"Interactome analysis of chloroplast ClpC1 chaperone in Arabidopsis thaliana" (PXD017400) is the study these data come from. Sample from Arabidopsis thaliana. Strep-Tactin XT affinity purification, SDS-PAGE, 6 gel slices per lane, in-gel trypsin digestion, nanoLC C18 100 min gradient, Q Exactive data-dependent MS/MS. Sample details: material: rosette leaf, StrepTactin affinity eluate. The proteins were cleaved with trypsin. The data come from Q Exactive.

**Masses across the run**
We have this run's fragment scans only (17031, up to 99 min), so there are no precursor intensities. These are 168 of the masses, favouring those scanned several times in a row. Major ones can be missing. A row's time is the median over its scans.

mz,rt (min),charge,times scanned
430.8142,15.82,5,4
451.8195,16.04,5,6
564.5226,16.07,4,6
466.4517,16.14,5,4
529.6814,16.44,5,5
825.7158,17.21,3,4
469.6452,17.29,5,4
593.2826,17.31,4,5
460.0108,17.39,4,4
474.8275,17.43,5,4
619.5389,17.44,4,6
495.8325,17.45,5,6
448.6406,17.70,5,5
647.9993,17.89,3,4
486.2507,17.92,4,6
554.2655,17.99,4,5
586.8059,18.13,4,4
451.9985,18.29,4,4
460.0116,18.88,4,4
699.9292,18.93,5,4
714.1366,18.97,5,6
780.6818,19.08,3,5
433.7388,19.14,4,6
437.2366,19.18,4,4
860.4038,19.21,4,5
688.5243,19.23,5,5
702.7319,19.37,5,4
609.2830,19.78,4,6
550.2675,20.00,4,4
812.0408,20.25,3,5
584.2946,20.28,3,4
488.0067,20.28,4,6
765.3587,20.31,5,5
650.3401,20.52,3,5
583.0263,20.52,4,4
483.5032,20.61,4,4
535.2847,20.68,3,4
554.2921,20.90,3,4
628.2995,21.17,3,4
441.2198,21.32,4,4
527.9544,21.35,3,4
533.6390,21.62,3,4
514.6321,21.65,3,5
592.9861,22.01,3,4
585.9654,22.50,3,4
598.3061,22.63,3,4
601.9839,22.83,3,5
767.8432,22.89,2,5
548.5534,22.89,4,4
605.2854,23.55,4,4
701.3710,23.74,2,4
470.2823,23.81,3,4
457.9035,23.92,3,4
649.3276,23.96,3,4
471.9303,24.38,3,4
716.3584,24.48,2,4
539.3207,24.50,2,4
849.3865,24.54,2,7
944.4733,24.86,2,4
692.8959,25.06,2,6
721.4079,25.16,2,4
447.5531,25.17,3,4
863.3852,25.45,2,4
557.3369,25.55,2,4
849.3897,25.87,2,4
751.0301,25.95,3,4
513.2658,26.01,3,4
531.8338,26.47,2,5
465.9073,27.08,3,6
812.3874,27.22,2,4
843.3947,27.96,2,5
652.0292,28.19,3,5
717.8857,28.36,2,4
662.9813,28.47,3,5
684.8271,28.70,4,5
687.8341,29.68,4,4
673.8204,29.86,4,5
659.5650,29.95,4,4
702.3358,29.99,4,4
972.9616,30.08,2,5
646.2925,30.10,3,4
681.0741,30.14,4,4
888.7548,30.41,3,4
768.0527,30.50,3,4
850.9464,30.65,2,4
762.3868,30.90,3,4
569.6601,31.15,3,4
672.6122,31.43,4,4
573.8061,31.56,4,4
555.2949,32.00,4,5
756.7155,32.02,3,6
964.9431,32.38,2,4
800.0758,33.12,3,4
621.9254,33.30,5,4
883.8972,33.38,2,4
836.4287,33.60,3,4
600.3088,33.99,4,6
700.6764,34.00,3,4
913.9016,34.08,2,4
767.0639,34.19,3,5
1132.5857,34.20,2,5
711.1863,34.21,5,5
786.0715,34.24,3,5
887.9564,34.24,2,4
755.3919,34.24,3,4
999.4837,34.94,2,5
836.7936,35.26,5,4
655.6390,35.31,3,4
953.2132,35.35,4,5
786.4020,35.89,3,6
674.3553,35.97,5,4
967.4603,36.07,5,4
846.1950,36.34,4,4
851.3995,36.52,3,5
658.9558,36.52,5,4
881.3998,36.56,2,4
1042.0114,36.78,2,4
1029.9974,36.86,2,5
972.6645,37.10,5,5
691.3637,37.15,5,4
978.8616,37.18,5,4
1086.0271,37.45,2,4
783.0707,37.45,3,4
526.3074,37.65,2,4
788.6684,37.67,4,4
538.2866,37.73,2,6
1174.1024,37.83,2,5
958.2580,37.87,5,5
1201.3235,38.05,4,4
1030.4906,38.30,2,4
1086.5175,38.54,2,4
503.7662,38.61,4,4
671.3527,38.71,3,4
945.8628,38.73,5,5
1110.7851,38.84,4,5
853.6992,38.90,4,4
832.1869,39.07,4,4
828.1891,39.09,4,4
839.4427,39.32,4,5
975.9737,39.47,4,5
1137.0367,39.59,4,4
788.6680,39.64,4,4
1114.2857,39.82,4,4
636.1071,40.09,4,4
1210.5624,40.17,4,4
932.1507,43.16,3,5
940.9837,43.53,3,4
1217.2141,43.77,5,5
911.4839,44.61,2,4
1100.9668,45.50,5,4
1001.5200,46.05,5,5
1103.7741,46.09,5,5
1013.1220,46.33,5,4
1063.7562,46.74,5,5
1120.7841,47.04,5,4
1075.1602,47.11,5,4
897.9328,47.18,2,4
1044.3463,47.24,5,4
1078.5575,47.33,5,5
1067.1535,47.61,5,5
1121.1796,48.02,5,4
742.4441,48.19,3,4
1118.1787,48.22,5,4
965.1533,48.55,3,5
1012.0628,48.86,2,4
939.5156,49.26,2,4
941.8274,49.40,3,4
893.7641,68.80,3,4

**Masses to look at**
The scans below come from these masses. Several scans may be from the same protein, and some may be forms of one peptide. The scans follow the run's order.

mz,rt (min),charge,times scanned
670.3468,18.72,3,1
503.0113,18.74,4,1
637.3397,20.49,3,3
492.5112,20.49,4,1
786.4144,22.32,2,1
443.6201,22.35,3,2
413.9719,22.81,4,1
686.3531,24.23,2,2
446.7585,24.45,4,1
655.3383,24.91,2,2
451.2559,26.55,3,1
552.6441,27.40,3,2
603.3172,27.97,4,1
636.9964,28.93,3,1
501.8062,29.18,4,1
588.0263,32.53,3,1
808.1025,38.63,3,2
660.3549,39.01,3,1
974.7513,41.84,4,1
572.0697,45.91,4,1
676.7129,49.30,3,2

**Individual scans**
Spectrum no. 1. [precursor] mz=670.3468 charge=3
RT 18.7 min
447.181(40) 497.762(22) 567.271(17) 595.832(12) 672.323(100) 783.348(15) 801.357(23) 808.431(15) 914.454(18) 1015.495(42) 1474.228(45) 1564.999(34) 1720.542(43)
Labelled peaks: [(447.181, "y4"), (497.762, "b9 2+"), (595.832, "b11-H2O 2+"), (672.323, "y6"), (783.348, "y7-H2O"), (801.357, "y7"), (808.431, "b7"), (914.454, "y8"), (1015.495, "y9")]
Sequence: GDHKEKISVTLEPKPDES
Probability correct: 0.90
Protein: Protease Do-like 1, chloroplastic (DEGP1, O22609)

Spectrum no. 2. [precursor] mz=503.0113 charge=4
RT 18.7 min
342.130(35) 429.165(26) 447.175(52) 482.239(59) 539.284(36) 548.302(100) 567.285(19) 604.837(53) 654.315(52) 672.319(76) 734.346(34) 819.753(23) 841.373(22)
Labelled peaks: [(342.130, "PDE internal"), (429.165, "y4-H2O"), (447.175, "y4"), (539.284, "b10-H2O 2+"), (548.302, "b10 2+"), (604.837, "b11 2+"), (654.315, "y6-H2O"), (672.319, "y6")]
Sequence: GDHKEKISVTLEPKPDES
Probability correct: 0.60
Close rivals: none of these [0.40]
Protein: Protease Do-like 1, chloroplastic (DEGP1, O22609), if the peptide is right

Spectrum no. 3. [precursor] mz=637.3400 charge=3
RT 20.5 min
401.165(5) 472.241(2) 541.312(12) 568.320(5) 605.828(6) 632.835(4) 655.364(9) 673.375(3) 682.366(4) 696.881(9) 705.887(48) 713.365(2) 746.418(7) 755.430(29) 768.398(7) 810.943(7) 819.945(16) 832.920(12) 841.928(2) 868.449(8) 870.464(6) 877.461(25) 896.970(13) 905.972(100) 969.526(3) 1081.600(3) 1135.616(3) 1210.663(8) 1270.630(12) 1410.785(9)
Labelled peaks: [(401.165, "b4"), (541.312, "y4"), (605.828, "y10 2+"), (655.364, "y11 2+"), (696.881, "y12-H2O 2+"), (705.887, "y12 2+"), (713.365, "y6"), (746.418, "y13-H2O 2+"), (755.430, "y13 2+"), (810.943, "y14-H2O 2+"), (819.945, "y14 2+"), (868.449, "y15-H2O 2+"), (877.461, "y15 2+"), (896.970, "y16-H2O 2+"), (905.972, "y16 2+"), (1081.600, "y9"), (1210.663, "y10"), (1410.785, "y12")]
Sequence: VGDEVTVEVLRGDHKEK
Probability correct: 0.99
Protein: Protease Do-like 1, chloroplastic (DEGP1, O22609)

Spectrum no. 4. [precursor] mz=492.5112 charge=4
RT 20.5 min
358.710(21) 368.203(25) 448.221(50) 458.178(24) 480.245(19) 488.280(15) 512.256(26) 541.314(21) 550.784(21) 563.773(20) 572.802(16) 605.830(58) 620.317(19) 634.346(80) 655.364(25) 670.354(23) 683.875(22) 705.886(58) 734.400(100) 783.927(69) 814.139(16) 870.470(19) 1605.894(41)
Labelled peaks: [(541.314, "y4"), (634.346, "y10 2+"), (683.875, "y11 2+"), (734.400, "y12 2+"), (783.927, "y13 2+")]
Sequence: VGDEVTVE[Carbamidomethyl]VLRGDHKEK
Probability correct: 0.10
Close rivals: VGDEVTVEVLRGD[Carbamidomethyl]HKEK [0.10]; VGDEVTVEVLRGDHK[Carbamidomethyl]EK [0.05]; none of these [0.75]
These differ only in where the modification sits.
Protein: Protease Do-like 1, chloroplastic (DEGP1, O22609), if the peptide is right

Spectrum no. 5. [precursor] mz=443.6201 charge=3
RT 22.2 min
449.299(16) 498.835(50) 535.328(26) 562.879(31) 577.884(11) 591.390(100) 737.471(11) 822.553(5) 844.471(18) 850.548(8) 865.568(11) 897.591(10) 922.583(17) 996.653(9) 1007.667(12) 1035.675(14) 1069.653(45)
Labelled peaks: [(449.299, "y8 2+"), (498.835, "y9 2+"), (535.328, "b10 2+"), (562.879, "y10 2+"), (591.390, "y11 2+"), (897.591, "y8"), (996.653, "y9"), (1069.653, "b10")]
Sequence: FGKVTRPILGIK
Probability correct: 0.90
Protein: Protease Do-like 1, chloroplastic (DEGP1, O22609)

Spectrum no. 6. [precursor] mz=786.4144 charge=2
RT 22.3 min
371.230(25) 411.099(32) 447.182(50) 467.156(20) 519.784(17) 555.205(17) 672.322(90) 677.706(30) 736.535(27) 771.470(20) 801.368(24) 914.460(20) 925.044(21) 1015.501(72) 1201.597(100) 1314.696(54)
Against scan 1, the neutral mass is about 437.20 Da lighter. Shared peaks include scan 1's y4, y6, y7, y8 and y9. Shifted by that mass: scan 1's b7 to 371.230 (b3 here).
Labelled peaks: [(371.230, "b3"), (447.182, "y4"), (672.322, "y6"), (771.470, "b7"), (801.368, "y7"), (914.460, "y8"), (1015.501, "y9"), (1201.597, "y11"), (1314.696, "y12")]
Sequence: EKISVTLEPKPDES
Probability correct: 0.90
Protein: Protease Do-like 1, chloroplastic (DEGP1, O22609)

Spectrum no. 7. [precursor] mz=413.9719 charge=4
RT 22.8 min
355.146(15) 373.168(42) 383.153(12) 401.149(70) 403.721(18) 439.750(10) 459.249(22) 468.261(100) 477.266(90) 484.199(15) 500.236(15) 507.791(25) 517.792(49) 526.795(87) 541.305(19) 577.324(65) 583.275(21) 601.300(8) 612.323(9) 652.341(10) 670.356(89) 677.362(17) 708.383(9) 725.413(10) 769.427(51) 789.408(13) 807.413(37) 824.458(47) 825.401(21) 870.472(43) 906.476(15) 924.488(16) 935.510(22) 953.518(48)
Compared with scan 3, this peptide measures about 257.14 Da lighter. Shifted by that mass, divided by the ion's charge: that scan's y9 to 824.458 (y7 here), y10 to 953.518 (y8 here), y10 2+ to 477.266 (y8 2+ here), y11 2+ to 526.795 (y9 2+ here), y12 2+ to 577.324 (y10 2+ here).
Labelled peaks: [(383.153, "b4-H2O"), (468.261, "y8-H2O 2+"), (477.266, "y8 2+"), (500.236, "b5"), (517.792, "y9-H2O 2+"), (526.795, "y9 2+"), (577.324, "y10 2+"), (583.275, "b6-H2O"), (612.323, "y5"), (708.383, "y6-NH3"), (725.413, "y6"), (824.458, "y7"), (935.510, "y8-H2O"), (953.518, "y8")]
Sequence: VGDEVTVEVLRGDHK
Probability correct: 0.90
Protein: Protease Do-like 1, chloroplastic (DEGP1, O22609)

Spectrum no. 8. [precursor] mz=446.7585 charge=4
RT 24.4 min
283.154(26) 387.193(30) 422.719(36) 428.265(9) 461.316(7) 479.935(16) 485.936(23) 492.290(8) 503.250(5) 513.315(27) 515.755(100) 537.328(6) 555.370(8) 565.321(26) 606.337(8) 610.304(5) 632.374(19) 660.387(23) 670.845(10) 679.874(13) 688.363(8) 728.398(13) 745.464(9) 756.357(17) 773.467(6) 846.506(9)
Labelled peaks: [(461.316, "y4"), (485.936, "y13 3+"), (492.290, "y9 2+"), (606.337, "y11 2+"), (632.374, "y6"), (679.874, "y12 2+"), (688.363, "b6"), (728.398, "y13 2+"), (745.464, "y7"), (846.506, "y8")]
Sequence: SLKPFDLHTIGNSVKK
Probability correct: 0.99
Protein: Pyruvate dehydrogenase E1 component subunit beta-2, chloroplastic (PDH-E1 BETA, Q9C6Z3)

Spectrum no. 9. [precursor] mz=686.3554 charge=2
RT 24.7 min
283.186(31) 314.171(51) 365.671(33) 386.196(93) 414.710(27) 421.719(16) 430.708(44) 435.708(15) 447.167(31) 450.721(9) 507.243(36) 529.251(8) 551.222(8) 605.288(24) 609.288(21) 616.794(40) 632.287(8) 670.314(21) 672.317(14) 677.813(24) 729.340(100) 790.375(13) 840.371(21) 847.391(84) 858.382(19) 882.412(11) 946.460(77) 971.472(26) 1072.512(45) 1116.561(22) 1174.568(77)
Labelled peaks: [(447.167, "y4"), (632.287, "y5"), (729.340, "y6"), (840.371, "y7-H2O"), (858.382, "y7"), (971.472, "y8"), (1072.512, "y9")]
Sequence: ISVTLEPK[Carbamidomethyl]PDES
Probability correct: 0.60
Close rivals: ISVTLEPKPDE[Carbamidomethyl]S [0.10]; ISVTLEPKPD[Carbamidomethyl]ES [0.05]; none of these [0.25]
These differ only in where the modification sits.
Protein: Protease Do-like 1, chloroplastic (DEGP1, O22609), if the peptide is right

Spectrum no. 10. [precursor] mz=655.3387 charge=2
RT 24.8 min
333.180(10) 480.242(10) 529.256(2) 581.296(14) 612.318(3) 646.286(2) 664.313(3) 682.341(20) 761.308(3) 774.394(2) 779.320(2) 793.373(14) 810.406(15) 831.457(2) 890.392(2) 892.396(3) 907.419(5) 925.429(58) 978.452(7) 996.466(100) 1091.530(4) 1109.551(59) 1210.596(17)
Labelled peaks: [(333.180, "y3"), (480.242, "y4"), (581.296, "y5"), (682.341, "y6"), (793.373, "y7-NH3"), (810.406, "y7"), (907.419, "y8-H2O"), (925.429, "y8"), (978.452, "y9-H2O"), (996.466, "y9"), (1091.530, "y10-H2O"), (1109.551, "y10"), (1210.596, "y11")]
Sequence: VTLADQTTFDAK
Probability correct: 0.99
Protein: Protease Do-like 1, chloroplastic (DEGP1, O22609)

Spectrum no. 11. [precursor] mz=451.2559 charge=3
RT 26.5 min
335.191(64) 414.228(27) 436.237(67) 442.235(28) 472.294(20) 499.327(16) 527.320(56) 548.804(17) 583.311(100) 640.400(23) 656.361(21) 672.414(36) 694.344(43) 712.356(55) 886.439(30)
Labelled peaks: [(335.191, "y3"), (436.237, "y4"), (499.327, "a5"), (527.320, "b5"), (583.311, "y5"), (640.400, "b6"), (694.344, "y6-H2O"), (712.356, "y6")]
Sequence: IKDLGLEFTSTK
Probability correct: 0.90
Protein: Cinnamoyl-CoA reductase 1 (CCR1, Q9S9N9)

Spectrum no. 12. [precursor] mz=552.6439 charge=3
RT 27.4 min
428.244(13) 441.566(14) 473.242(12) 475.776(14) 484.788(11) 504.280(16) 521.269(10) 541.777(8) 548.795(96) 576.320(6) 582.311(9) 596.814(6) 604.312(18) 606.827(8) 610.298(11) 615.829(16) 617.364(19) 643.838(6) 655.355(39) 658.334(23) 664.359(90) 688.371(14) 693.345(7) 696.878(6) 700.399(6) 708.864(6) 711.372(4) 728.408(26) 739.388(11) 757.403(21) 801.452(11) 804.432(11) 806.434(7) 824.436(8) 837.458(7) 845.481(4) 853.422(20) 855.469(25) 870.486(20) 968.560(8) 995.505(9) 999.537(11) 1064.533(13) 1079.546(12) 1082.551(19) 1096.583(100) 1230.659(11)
Relative to scan 8, this peptide measures about 128.10 Da lighter. The peaks in common include that scan's b6. Moved by the same mass, divided by the ion's charge: scan 8's y6 to 504.280 (y5 here), y7 to 617.364 (y6 here), y9 2+ to 428.244 (y8 2+ here), y12 2+ to 615.829 (y11 2+ here), y13 2+ to 664.359 (y12 2+ here).
Labelled peaks: [(428.244, "y8 2+"), (473.242, "PFDL internal"), (475.776, "y9-H2O 2+"), (484.788, "y9 2+"), (504.280, "y5"), (606.827, "y11-H2O 2+"), (610.298, "PFDLH internal"), (615.829, "y11 2+"), (617.364, "y6"), (655.355, "y12-H2O 2+"), (664.359, "y12 2+"), (688.371, "b6"), (696.878, "b13-H2O 2+"), (700.399, "y7-H2O"), (728.408, "y13 2+"), (801.452, "b7"), (837.458, "y8-H2O"), (855.469, "y8"), (968.560, "y9"), (1230.659, "y11")]
Sequence: SLKPFDLHTIGNSVK
Probability correct: 0.99
Protein: Pyruvate dehydrogenase E1 component subunit beta-2, chloroplastic (PDH-E1 BETA, Q9C6Z3)
Apparently also in the isolation window: AGGFPEPEIVHYNPK, charge 3, m/z 552.28; its peaks: y5 658.334, y6 757.403, y7 870.486, y8 999.537, y9 1096.583

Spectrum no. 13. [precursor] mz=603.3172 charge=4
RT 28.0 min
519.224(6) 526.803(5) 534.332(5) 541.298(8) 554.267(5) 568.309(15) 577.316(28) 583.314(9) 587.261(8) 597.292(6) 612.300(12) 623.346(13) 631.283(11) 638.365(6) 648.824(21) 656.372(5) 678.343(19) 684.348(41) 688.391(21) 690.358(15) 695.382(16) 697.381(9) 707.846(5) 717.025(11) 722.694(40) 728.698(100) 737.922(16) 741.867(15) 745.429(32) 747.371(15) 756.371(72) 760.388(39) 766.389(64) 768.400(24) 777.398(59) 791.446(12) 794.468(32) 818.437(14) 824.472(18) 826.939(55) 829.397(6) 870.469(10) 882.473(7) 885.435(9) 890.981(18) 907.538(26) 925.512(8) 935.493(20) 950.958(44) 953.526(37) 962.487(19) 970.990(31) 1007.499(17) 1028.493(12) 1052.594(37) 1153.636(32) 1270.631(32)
Relative to scan 7, this peptide measures about 757.38 Da heavier. Shared peaks include that scan's y7, y8, y9 2+ and y10 2+.
Labelled peaks: [(526.803, "y9 2+"), (568.309, "y10-H2O 2+"), (577.316, "y10 2+"), (690.358, "y18 3+"), (728.698, "y19 3+"), (766.389, "y20 3+"), (768.400, "y14-H2O 2+"), (777.398, "y14 2+"), (818.437, "y15-NH3 2+"), (824.472, "y7"), (826.939, "y15 2+"), (882.473, "y16-NH3 2+"), (890.981, "y16 2+"), (935.493, "y8-H2O"), (953.526, "y8"), (962.487, "y17-NH3 2+"), (970.990, "y17 2+"), (1052.594, "y9"), (1153.636, "y10")]
Sequence: ILDQC[Carbamidomethyl]KVGDEVTVEVLRGDHK
Probability correct: 0.99
Protein: Protease Do-like 1, chloroplastic (DEGP1, O22609)

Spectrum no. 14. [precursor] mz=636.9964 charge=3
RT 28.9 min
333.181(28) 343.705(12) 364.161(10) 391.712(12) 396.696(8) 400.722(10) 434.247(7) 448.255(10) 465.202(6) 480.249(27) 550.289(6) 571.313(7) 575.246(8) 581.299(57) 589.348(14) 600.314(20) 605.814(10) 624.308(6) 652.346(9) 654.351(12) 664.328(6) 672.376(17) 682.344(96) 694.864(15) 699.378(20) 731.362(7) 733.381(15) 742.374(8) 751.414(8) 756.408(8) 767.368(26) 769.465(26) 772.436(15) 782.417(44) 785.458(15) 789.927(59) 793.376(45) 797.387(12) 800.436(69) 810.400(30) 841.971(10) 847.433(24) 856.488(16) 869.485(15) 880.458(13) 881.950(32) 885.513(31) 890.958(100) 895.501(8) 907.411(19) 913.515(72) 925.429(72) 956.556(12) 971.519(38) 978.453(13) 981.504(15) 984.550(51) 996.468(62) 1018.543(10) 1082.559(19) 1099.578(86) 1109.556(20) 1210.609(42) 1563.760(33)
Against scan 10, the neutral mass is about 599.30 Da heavier. Recurring here: scan 10's y4, y5, y6, y7, y8, y9, y10 and y11.
Labelled peaks: [(333.181, "y3"), (391.712, "b8-H2O 2+"), (396.696, "y7-H2O 2+"), (400.722, "b8 2+"), (448.255, "b9-H2O 2+"), (465.202, "TTFD internal"), (480.249, "y4"), (550.289, "b11 2+"), (581.299, "y5"), (600.314, "b6"), (605.814, "b12-NH3 2+"), (664.328, "y6-H2O"), (682.344, "y6"), (699.378, "b7"), (733.381, "y13 2+"), (772.436, "a8"), (782.417, "b8-H2O"), (789.927, "y14 2+"), (793.376, "y7-NH3"), (800.436, "b8"), (810.400, "y7"), (847.433, "y15 2+"), (881.950, "b17 2+"), (890.958, "y16 2+"), (895.501, "b9-H2O"), (907.411, "y8-H2O"), (913.515, "b9"), (925.429, "y8"), (956.556, "a10"), (978.453, "y9-H2O"), (984.550, "b10"), (996.468, "y9"), (1082.559, "b11-NH3"), (1099.578, "b11"), (1109.556, "y10"), (1210.609, "y11")]
Sequence: GASDLRVTLADQTTFDAK
Probability correct: 0.99
Protein: Protease Do-like 1, chloroplastic (DEGP1, O22609)

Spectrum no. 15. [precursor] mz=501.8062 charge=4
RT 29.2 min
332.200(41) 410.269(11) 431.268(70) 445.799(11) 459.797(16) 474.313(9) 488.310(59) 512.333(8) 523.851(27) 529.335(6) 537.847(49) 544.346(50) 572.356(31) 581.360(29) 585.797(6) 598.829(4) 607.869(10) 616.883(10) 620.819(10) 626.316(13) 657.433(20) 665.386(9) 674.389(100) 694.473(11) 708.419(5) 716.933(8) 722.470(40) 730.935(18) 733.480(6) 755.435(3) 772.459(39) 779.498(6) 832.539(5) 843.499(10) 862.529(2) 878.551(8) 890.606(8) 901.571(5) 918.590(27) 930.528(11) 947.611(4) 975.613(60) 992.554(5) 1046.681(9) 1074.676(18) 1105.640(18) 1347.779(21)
Labelled peaks: [(410.269, "b7 2+"), (431.268, "y4"), (459.797, "b8 2+"), (488.310, "b9 2+"), (512.333, "b4"), (529.335, "b10-NH3 2+"), (537.847, "b10 2+"), (544.346, "y5"), (572.356, "b11-H2O 2+"), (581.360, "b11 2+"), (607.869, "b12-H2O 2+"), (616.883, "b12 2+"), (657.433, "y6"), (665.386, "b13-H2O 2+"), (674.389, "b13 2+"), (694.473, "a6"), (722.470, "b6"), (730.935, "b14 2+"), (755.435, "y7-NH3"), (772.459, "y7"), (843.499, "y8"), (901.571, "b8-NH3"), (918.590, "b8"), (930.528, "y9"), (975.613, "b9"), (1046.681, "a10"), (1074.676, "b10"), (1347.779, "b13")]
Sequence: NKLRPIPVGVSADLLVGQK
Probability correct: 0.99
Protein: Protease Do-like 1, chloroplastic (DEGP1, O22609)

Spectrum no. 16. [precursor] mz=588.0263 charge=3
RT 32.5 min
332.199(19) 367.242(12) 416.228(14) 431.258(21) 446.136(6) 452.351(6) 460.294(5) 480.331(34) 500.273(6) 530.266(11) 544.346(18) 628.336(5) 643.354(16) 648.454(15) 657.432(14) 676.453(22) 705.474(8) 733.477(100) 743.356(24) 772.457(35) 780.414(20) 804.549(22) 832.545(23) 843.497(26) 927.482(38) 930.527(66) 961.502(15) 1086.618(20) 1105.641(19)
Relative to scan 15, this peptide measures about 242.14 Da lighter. Shared peaks include that scan's y4, y5, y6, y7, y8 and y9. Moved by the same mass, divided by the ion's charge: scan 15's b6 to 480.331 (b4 here), b8 to 676.453 (b6 here), b9 to 733.477 (b7 here), b10 to 832.545 (b8 here), b11 2+ to 460.294 (b9 2+ here).
Labelled peaks: [(367.242, "b3"), (431.258, "y4"), (460.294, "b9 2+"), (480.331, "b4"), (544.346, "y5"), (648.454, "a6"), (657.432, "y6"), (676.453, "b6"), (733.477, "b7"), (772.457, "y7"), (804.549, "a8"), (832.545, "b8"), (843.497, "y8"), (930.527, "y9"), (1086.618, "y11"), (1105.641, "b11")]
Sequence: LRPIPVGVSADLLVGQK
Probability correct: 0.99
Protein: Protease Do-like 1, chloroplastic (DEGP1, O22609)
Apparently also in the isolation window: YLDDNTIFHLNPSGR, charge 3, m/z 587.96; its peaks: y4 416.228, y5 530.266, y6 643.354, y7 780.414, y8 927.482

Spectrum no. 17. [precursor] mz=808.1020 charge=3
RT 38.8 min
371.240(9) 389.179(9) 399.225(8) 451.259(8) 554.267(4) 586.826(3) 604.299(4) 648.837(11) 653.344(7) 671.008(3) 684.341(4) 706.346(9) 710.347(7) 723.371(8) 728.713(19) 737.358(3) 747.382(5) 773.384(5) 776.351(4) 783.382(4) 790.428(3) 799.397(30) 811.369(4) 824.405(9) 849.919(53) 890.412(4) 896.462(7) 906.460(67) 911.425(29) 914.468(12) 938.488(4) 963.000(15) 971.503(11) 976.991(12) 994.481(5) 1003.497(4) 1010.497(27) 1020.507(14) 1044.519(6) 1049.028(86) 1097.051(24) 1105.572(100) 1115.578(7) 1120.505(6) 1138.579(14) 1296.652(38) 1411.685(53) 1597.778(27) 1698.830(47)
Labelled peaks: [(399.225, "LGDI internal"), (648.837, "y12 2+"), (706.346, "y13 2+"), (710.347, "y6"), (799.397, "y15 2+"), (849.919, "y16 2+"), (906.460, "y17 2+"), (911.425, "y8"), (963.000, "y18 2+"), (1010.497, "y9"), (1020.507, "y19 2+"), (1049.028, "y20 2+"), (1097.051, "y21-NH3 2+"), (1105.572, "y21 2+"), (1115.578, "b22-H2O 2+"), (1138.579, "y10"), (1296.652, "y12"), (1411.685, "y13"), (1597.778, "y15"), (1698.830, "y16")]
Sequence: LVLGDIITSVN[Deamidated]GTKVSNGSDLYR
Probability correct: 0.99
Protein: Protease Do-like 1, chloroplastic (DEGP1, O22609)

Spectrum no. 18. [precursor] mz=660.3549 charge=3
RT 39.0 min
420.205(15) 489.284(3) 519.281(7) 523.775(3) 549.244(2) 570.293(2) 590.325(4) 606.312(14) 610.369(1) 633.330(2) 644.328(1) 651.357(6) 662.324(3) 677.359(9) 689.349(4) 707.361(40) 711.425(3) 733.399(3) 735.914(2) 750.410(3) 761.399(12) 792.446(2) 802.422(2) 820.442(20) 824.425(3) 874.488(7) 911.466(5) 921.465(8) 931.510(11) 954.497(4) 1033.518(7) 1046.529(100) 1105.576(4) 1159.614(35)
Labelled peaks: [(420.205, "y4"), (519.281, "y5"), (523.775, "b10 2+"), (549.244, "b5"), (606.312, "y6"), (644.328, "b6-H2O"), (662.324, "b6"), (689.349, "y7-H2O"), (707.361, "y7"), (733.399, "a7"), (761.399, "b7"), (802.422, "y8-H2O"), (820.442, "y8"), (874.488, "b8"), (931.510, "b9"), (1046.529, "b10"), (1105.576, "y11"), (1159.614, "b11")]
Sequence: DGYGRLVLGDIITSVN[Deamidated]GTK
Probability correct: 0.95
Protein: Protease Do-like 1, chloroplastic (DEGP1, O22609)

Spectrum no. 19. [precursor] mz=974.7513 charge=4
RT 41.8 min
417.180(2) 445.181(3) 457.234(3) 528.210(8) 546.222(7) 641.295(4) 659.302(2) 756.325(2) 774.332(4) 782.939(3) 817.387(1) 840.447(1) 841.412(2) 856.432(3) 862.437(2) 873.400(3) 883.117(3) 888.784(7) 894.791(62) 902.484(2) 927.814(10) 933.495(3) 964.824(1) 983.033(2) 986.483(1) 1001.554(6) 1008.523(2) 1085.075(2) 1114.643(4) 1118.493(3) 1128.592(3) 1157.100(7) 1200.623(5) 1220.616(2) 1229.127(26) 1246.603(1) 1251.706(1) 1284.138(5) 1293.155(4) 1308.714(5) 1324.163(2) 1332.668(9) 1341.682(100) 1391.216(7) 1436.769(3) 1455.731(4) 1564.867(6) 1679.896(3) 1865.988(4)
Labelled peaks: [(528.210, "b5-H2O"), (546.222, "b5"), (641.295, "b6-H2O"), (659.302, "b6"), (756.325, "b7-H2O"), (774.332, "b7"), (782.939, "y13 2+"), (840.447, "y14 2+"), (862.437, "y23 3+"), (873.400, "b8"), (894.791, "y24 3+"), (902.484, "y7"), (927.814, "y25 3+"), (933.495, "y15 2+"), (983.033, "y16 2+"), (986.483, "b9"), (1001.554, "y8"), (1008.523, "y27 3+"), (1085.075, "y18 2+"), (1114.643, "y9"), (1128.592, "y19 2+"), (1157.100, "y20 2+"), (1200.623, "y21 2+"), (1220.616, "y22-NH3 2+"), (1229.127, "y22 2+"), (1251.706, "y10"), (1284.138, "y23-H2O 2+"), (1293.155, "y23 2+"), (1308.714, "y11"), (1332.668, "y24-H2O 2+"), (1341.682, "y24 2+"), (1391.216, "y25 2+"), (1436.769, "y12"), (1455.731, "y26 2+"), (1564.867, "y13"), (1679.896, "y14"), (1865.988, "y15")]
Sequence: [Gln->pyro-Glu]-QDAFTLDVLEVPQGSGSGFVWDKQGHIVTNYHVIR
Probability correct: 0.90
Protein: Protease Do-like 1, chloroplastic (DEGP1, O22609)

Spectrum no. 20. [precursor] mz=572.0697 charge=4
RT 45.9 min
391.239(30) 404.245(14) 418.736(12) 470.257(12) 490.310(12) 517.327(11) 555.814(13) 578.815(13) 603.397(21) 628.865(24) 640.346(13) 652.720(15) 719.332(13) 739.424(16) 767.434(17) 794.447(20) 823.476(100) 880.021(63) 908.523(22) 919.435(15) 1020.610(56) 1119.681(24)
Labelled peaks: [(404.245, "y3"), (517.327, "y4"), (628.865, "y10 2+"), (794.447, "y6"), (823.476, "y13 2+"), (880.021, "y14 2+"), (1020.610, "y8"), (1119.681, "y9")]
Sequence: SENPVILFEHVLLYNLKEK
Probability correct: 0.90
Protein: Pyruvate dehydrogenase E1 component subunit beta-2, chloroplastic (PDH-E1 BETA, Q9C6Z3)

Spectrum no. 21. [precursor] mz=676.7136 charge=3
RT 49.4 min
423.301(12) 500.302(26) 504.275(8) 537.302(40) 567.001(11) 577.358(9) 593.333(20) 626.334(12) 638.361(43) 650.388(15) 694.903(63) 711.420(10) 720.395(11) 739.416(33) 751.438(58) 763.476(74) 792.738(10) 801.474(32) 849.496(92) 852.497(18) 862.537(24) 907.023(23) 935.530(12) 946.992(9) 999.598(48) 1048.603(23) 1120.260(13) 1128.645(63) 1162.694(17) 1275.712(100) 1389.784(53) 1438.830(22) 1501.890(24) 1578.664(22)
Relative to scan 20, this peptide measures about 257.13 Da lighter. Moved by the same mass, divided by the ion's charge: that scan's y8 to 763.476 (y6 here), y9 to 862.537 (y7 here), y10 2+ to 500.302 (y8 2+ here), y13 2+ to 694.903 (y11 2+ here).
Labelled peaks: [(423.301, "PVIL internal"), (500.302, "y8 2+"), (537.302, "y4"), (638.361, "y10 2+"), (650.388, "y5"), (694.903, "y11 2+"), (751.438, "y12 2+"), (763.476, "y6"), (849.496, "y14 2+"), (862.537, "y7"), (999.598, "y8"), (1128.645, "y9"), (1275.712, "y10"), (1501.890, "y12")]
Sequence: SENPVILFEHVLLYNLK
Probability correct: 0.99
Protein: Pyruvate dehydrogenase E1 component subunit beta-2, chloroplastic (PDH-E1 BETA, Q9C6Z3) (or a close relative)

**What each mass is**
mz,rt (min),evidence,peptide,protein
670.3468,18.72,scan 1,GDHKEKISVTLEPKPDES,DEGP1
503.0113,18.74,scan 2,GDHKEKISVTLEPKPDES (uncertain),"DEGP1, if the peptide is right"
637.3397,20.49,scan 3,VGDEVTVEVLRGDHKEK,DEGP1
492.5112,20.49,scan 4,VGDEVTVE[Carbamidomethyl]VLRGDHKEK (only a guess),"DEGP1, if the peptide is right"
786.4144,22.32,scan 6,EKISVTLEPKPDES,DEGP1
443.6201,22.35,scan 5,FGKVTRPILGIK,DEGP1
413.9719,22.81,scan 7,VGDEVTVEVLRGDHK,DEGP1
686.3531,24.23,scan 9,ISVTLEPK[Carbamidomethyl]PDES (uncertain),"DEGP1, if the peptide is right"
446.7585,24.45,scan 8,SLKPFDLHTIGNSVKK,PDH-E1 BETA
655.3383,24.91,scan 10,VTLADQTTFDAK,DEGP1
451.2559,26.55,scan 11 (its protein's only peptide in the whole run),IKDLGLEFTSTK,CCR1 (rests on one peptide)
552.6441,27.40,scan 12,SLKPFDLHTIGNSVK,PDH-E1 BETA
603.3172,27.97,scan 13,ILDQC[Carbamidomethyl]KVGDEVTVEVLRGDHK,DEGP1
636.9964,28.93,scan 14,GASDLRVTLADQTTFDAK,DEGP1
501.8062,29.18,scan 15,NKLRPIPVGVSADLLVGQK,DEGP1
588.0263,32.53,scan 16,LRPIPVGVSADLLVGQK,DEGP1
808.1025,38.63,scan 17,LVLGDIITSVN[Deamidated]GTKVSNGSDLYR,DEGP1
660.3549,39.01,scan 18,DGYGRLVLGDIITSVN[Deamidated]GTK,DEGP1
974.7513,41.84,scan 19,[Gln->pyro-Glu]-QDAFTLDVLEVPQGSGSGFVWDKQGHIVTNYHVIR,DEGP1
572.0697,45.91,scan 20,SENPVILFEHVLLYNLKEK,PDH-E1 BETA
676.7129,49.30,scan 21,SENPVILFEHVLLYNLK,PDH-E1 BETA (or a close relative)

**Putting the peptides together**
- Scans 1, 3, 5, 6, 7, 10, 13, 14, 15, 16, 17, 18 and 19: 13 peptides of Protease Do-like 1, chloroplastic (DEGP1, O22609). These scans cover residues 142-194, 214-232, 329-340 and 377-439 of its 439 residues. Scans 2, 4 and 9 may belong here too.
- Scans 8, 12, 20 and 21: 4 peptides of Pyruvate dehydrogenase E1 component subunit beta-2, chloroplastic (PDH-E1 BETA, Q9C6Z3). These scans cover residues 246-264 and 319-334 of its 406 residues. 1 of the peptides could also come from a close relative.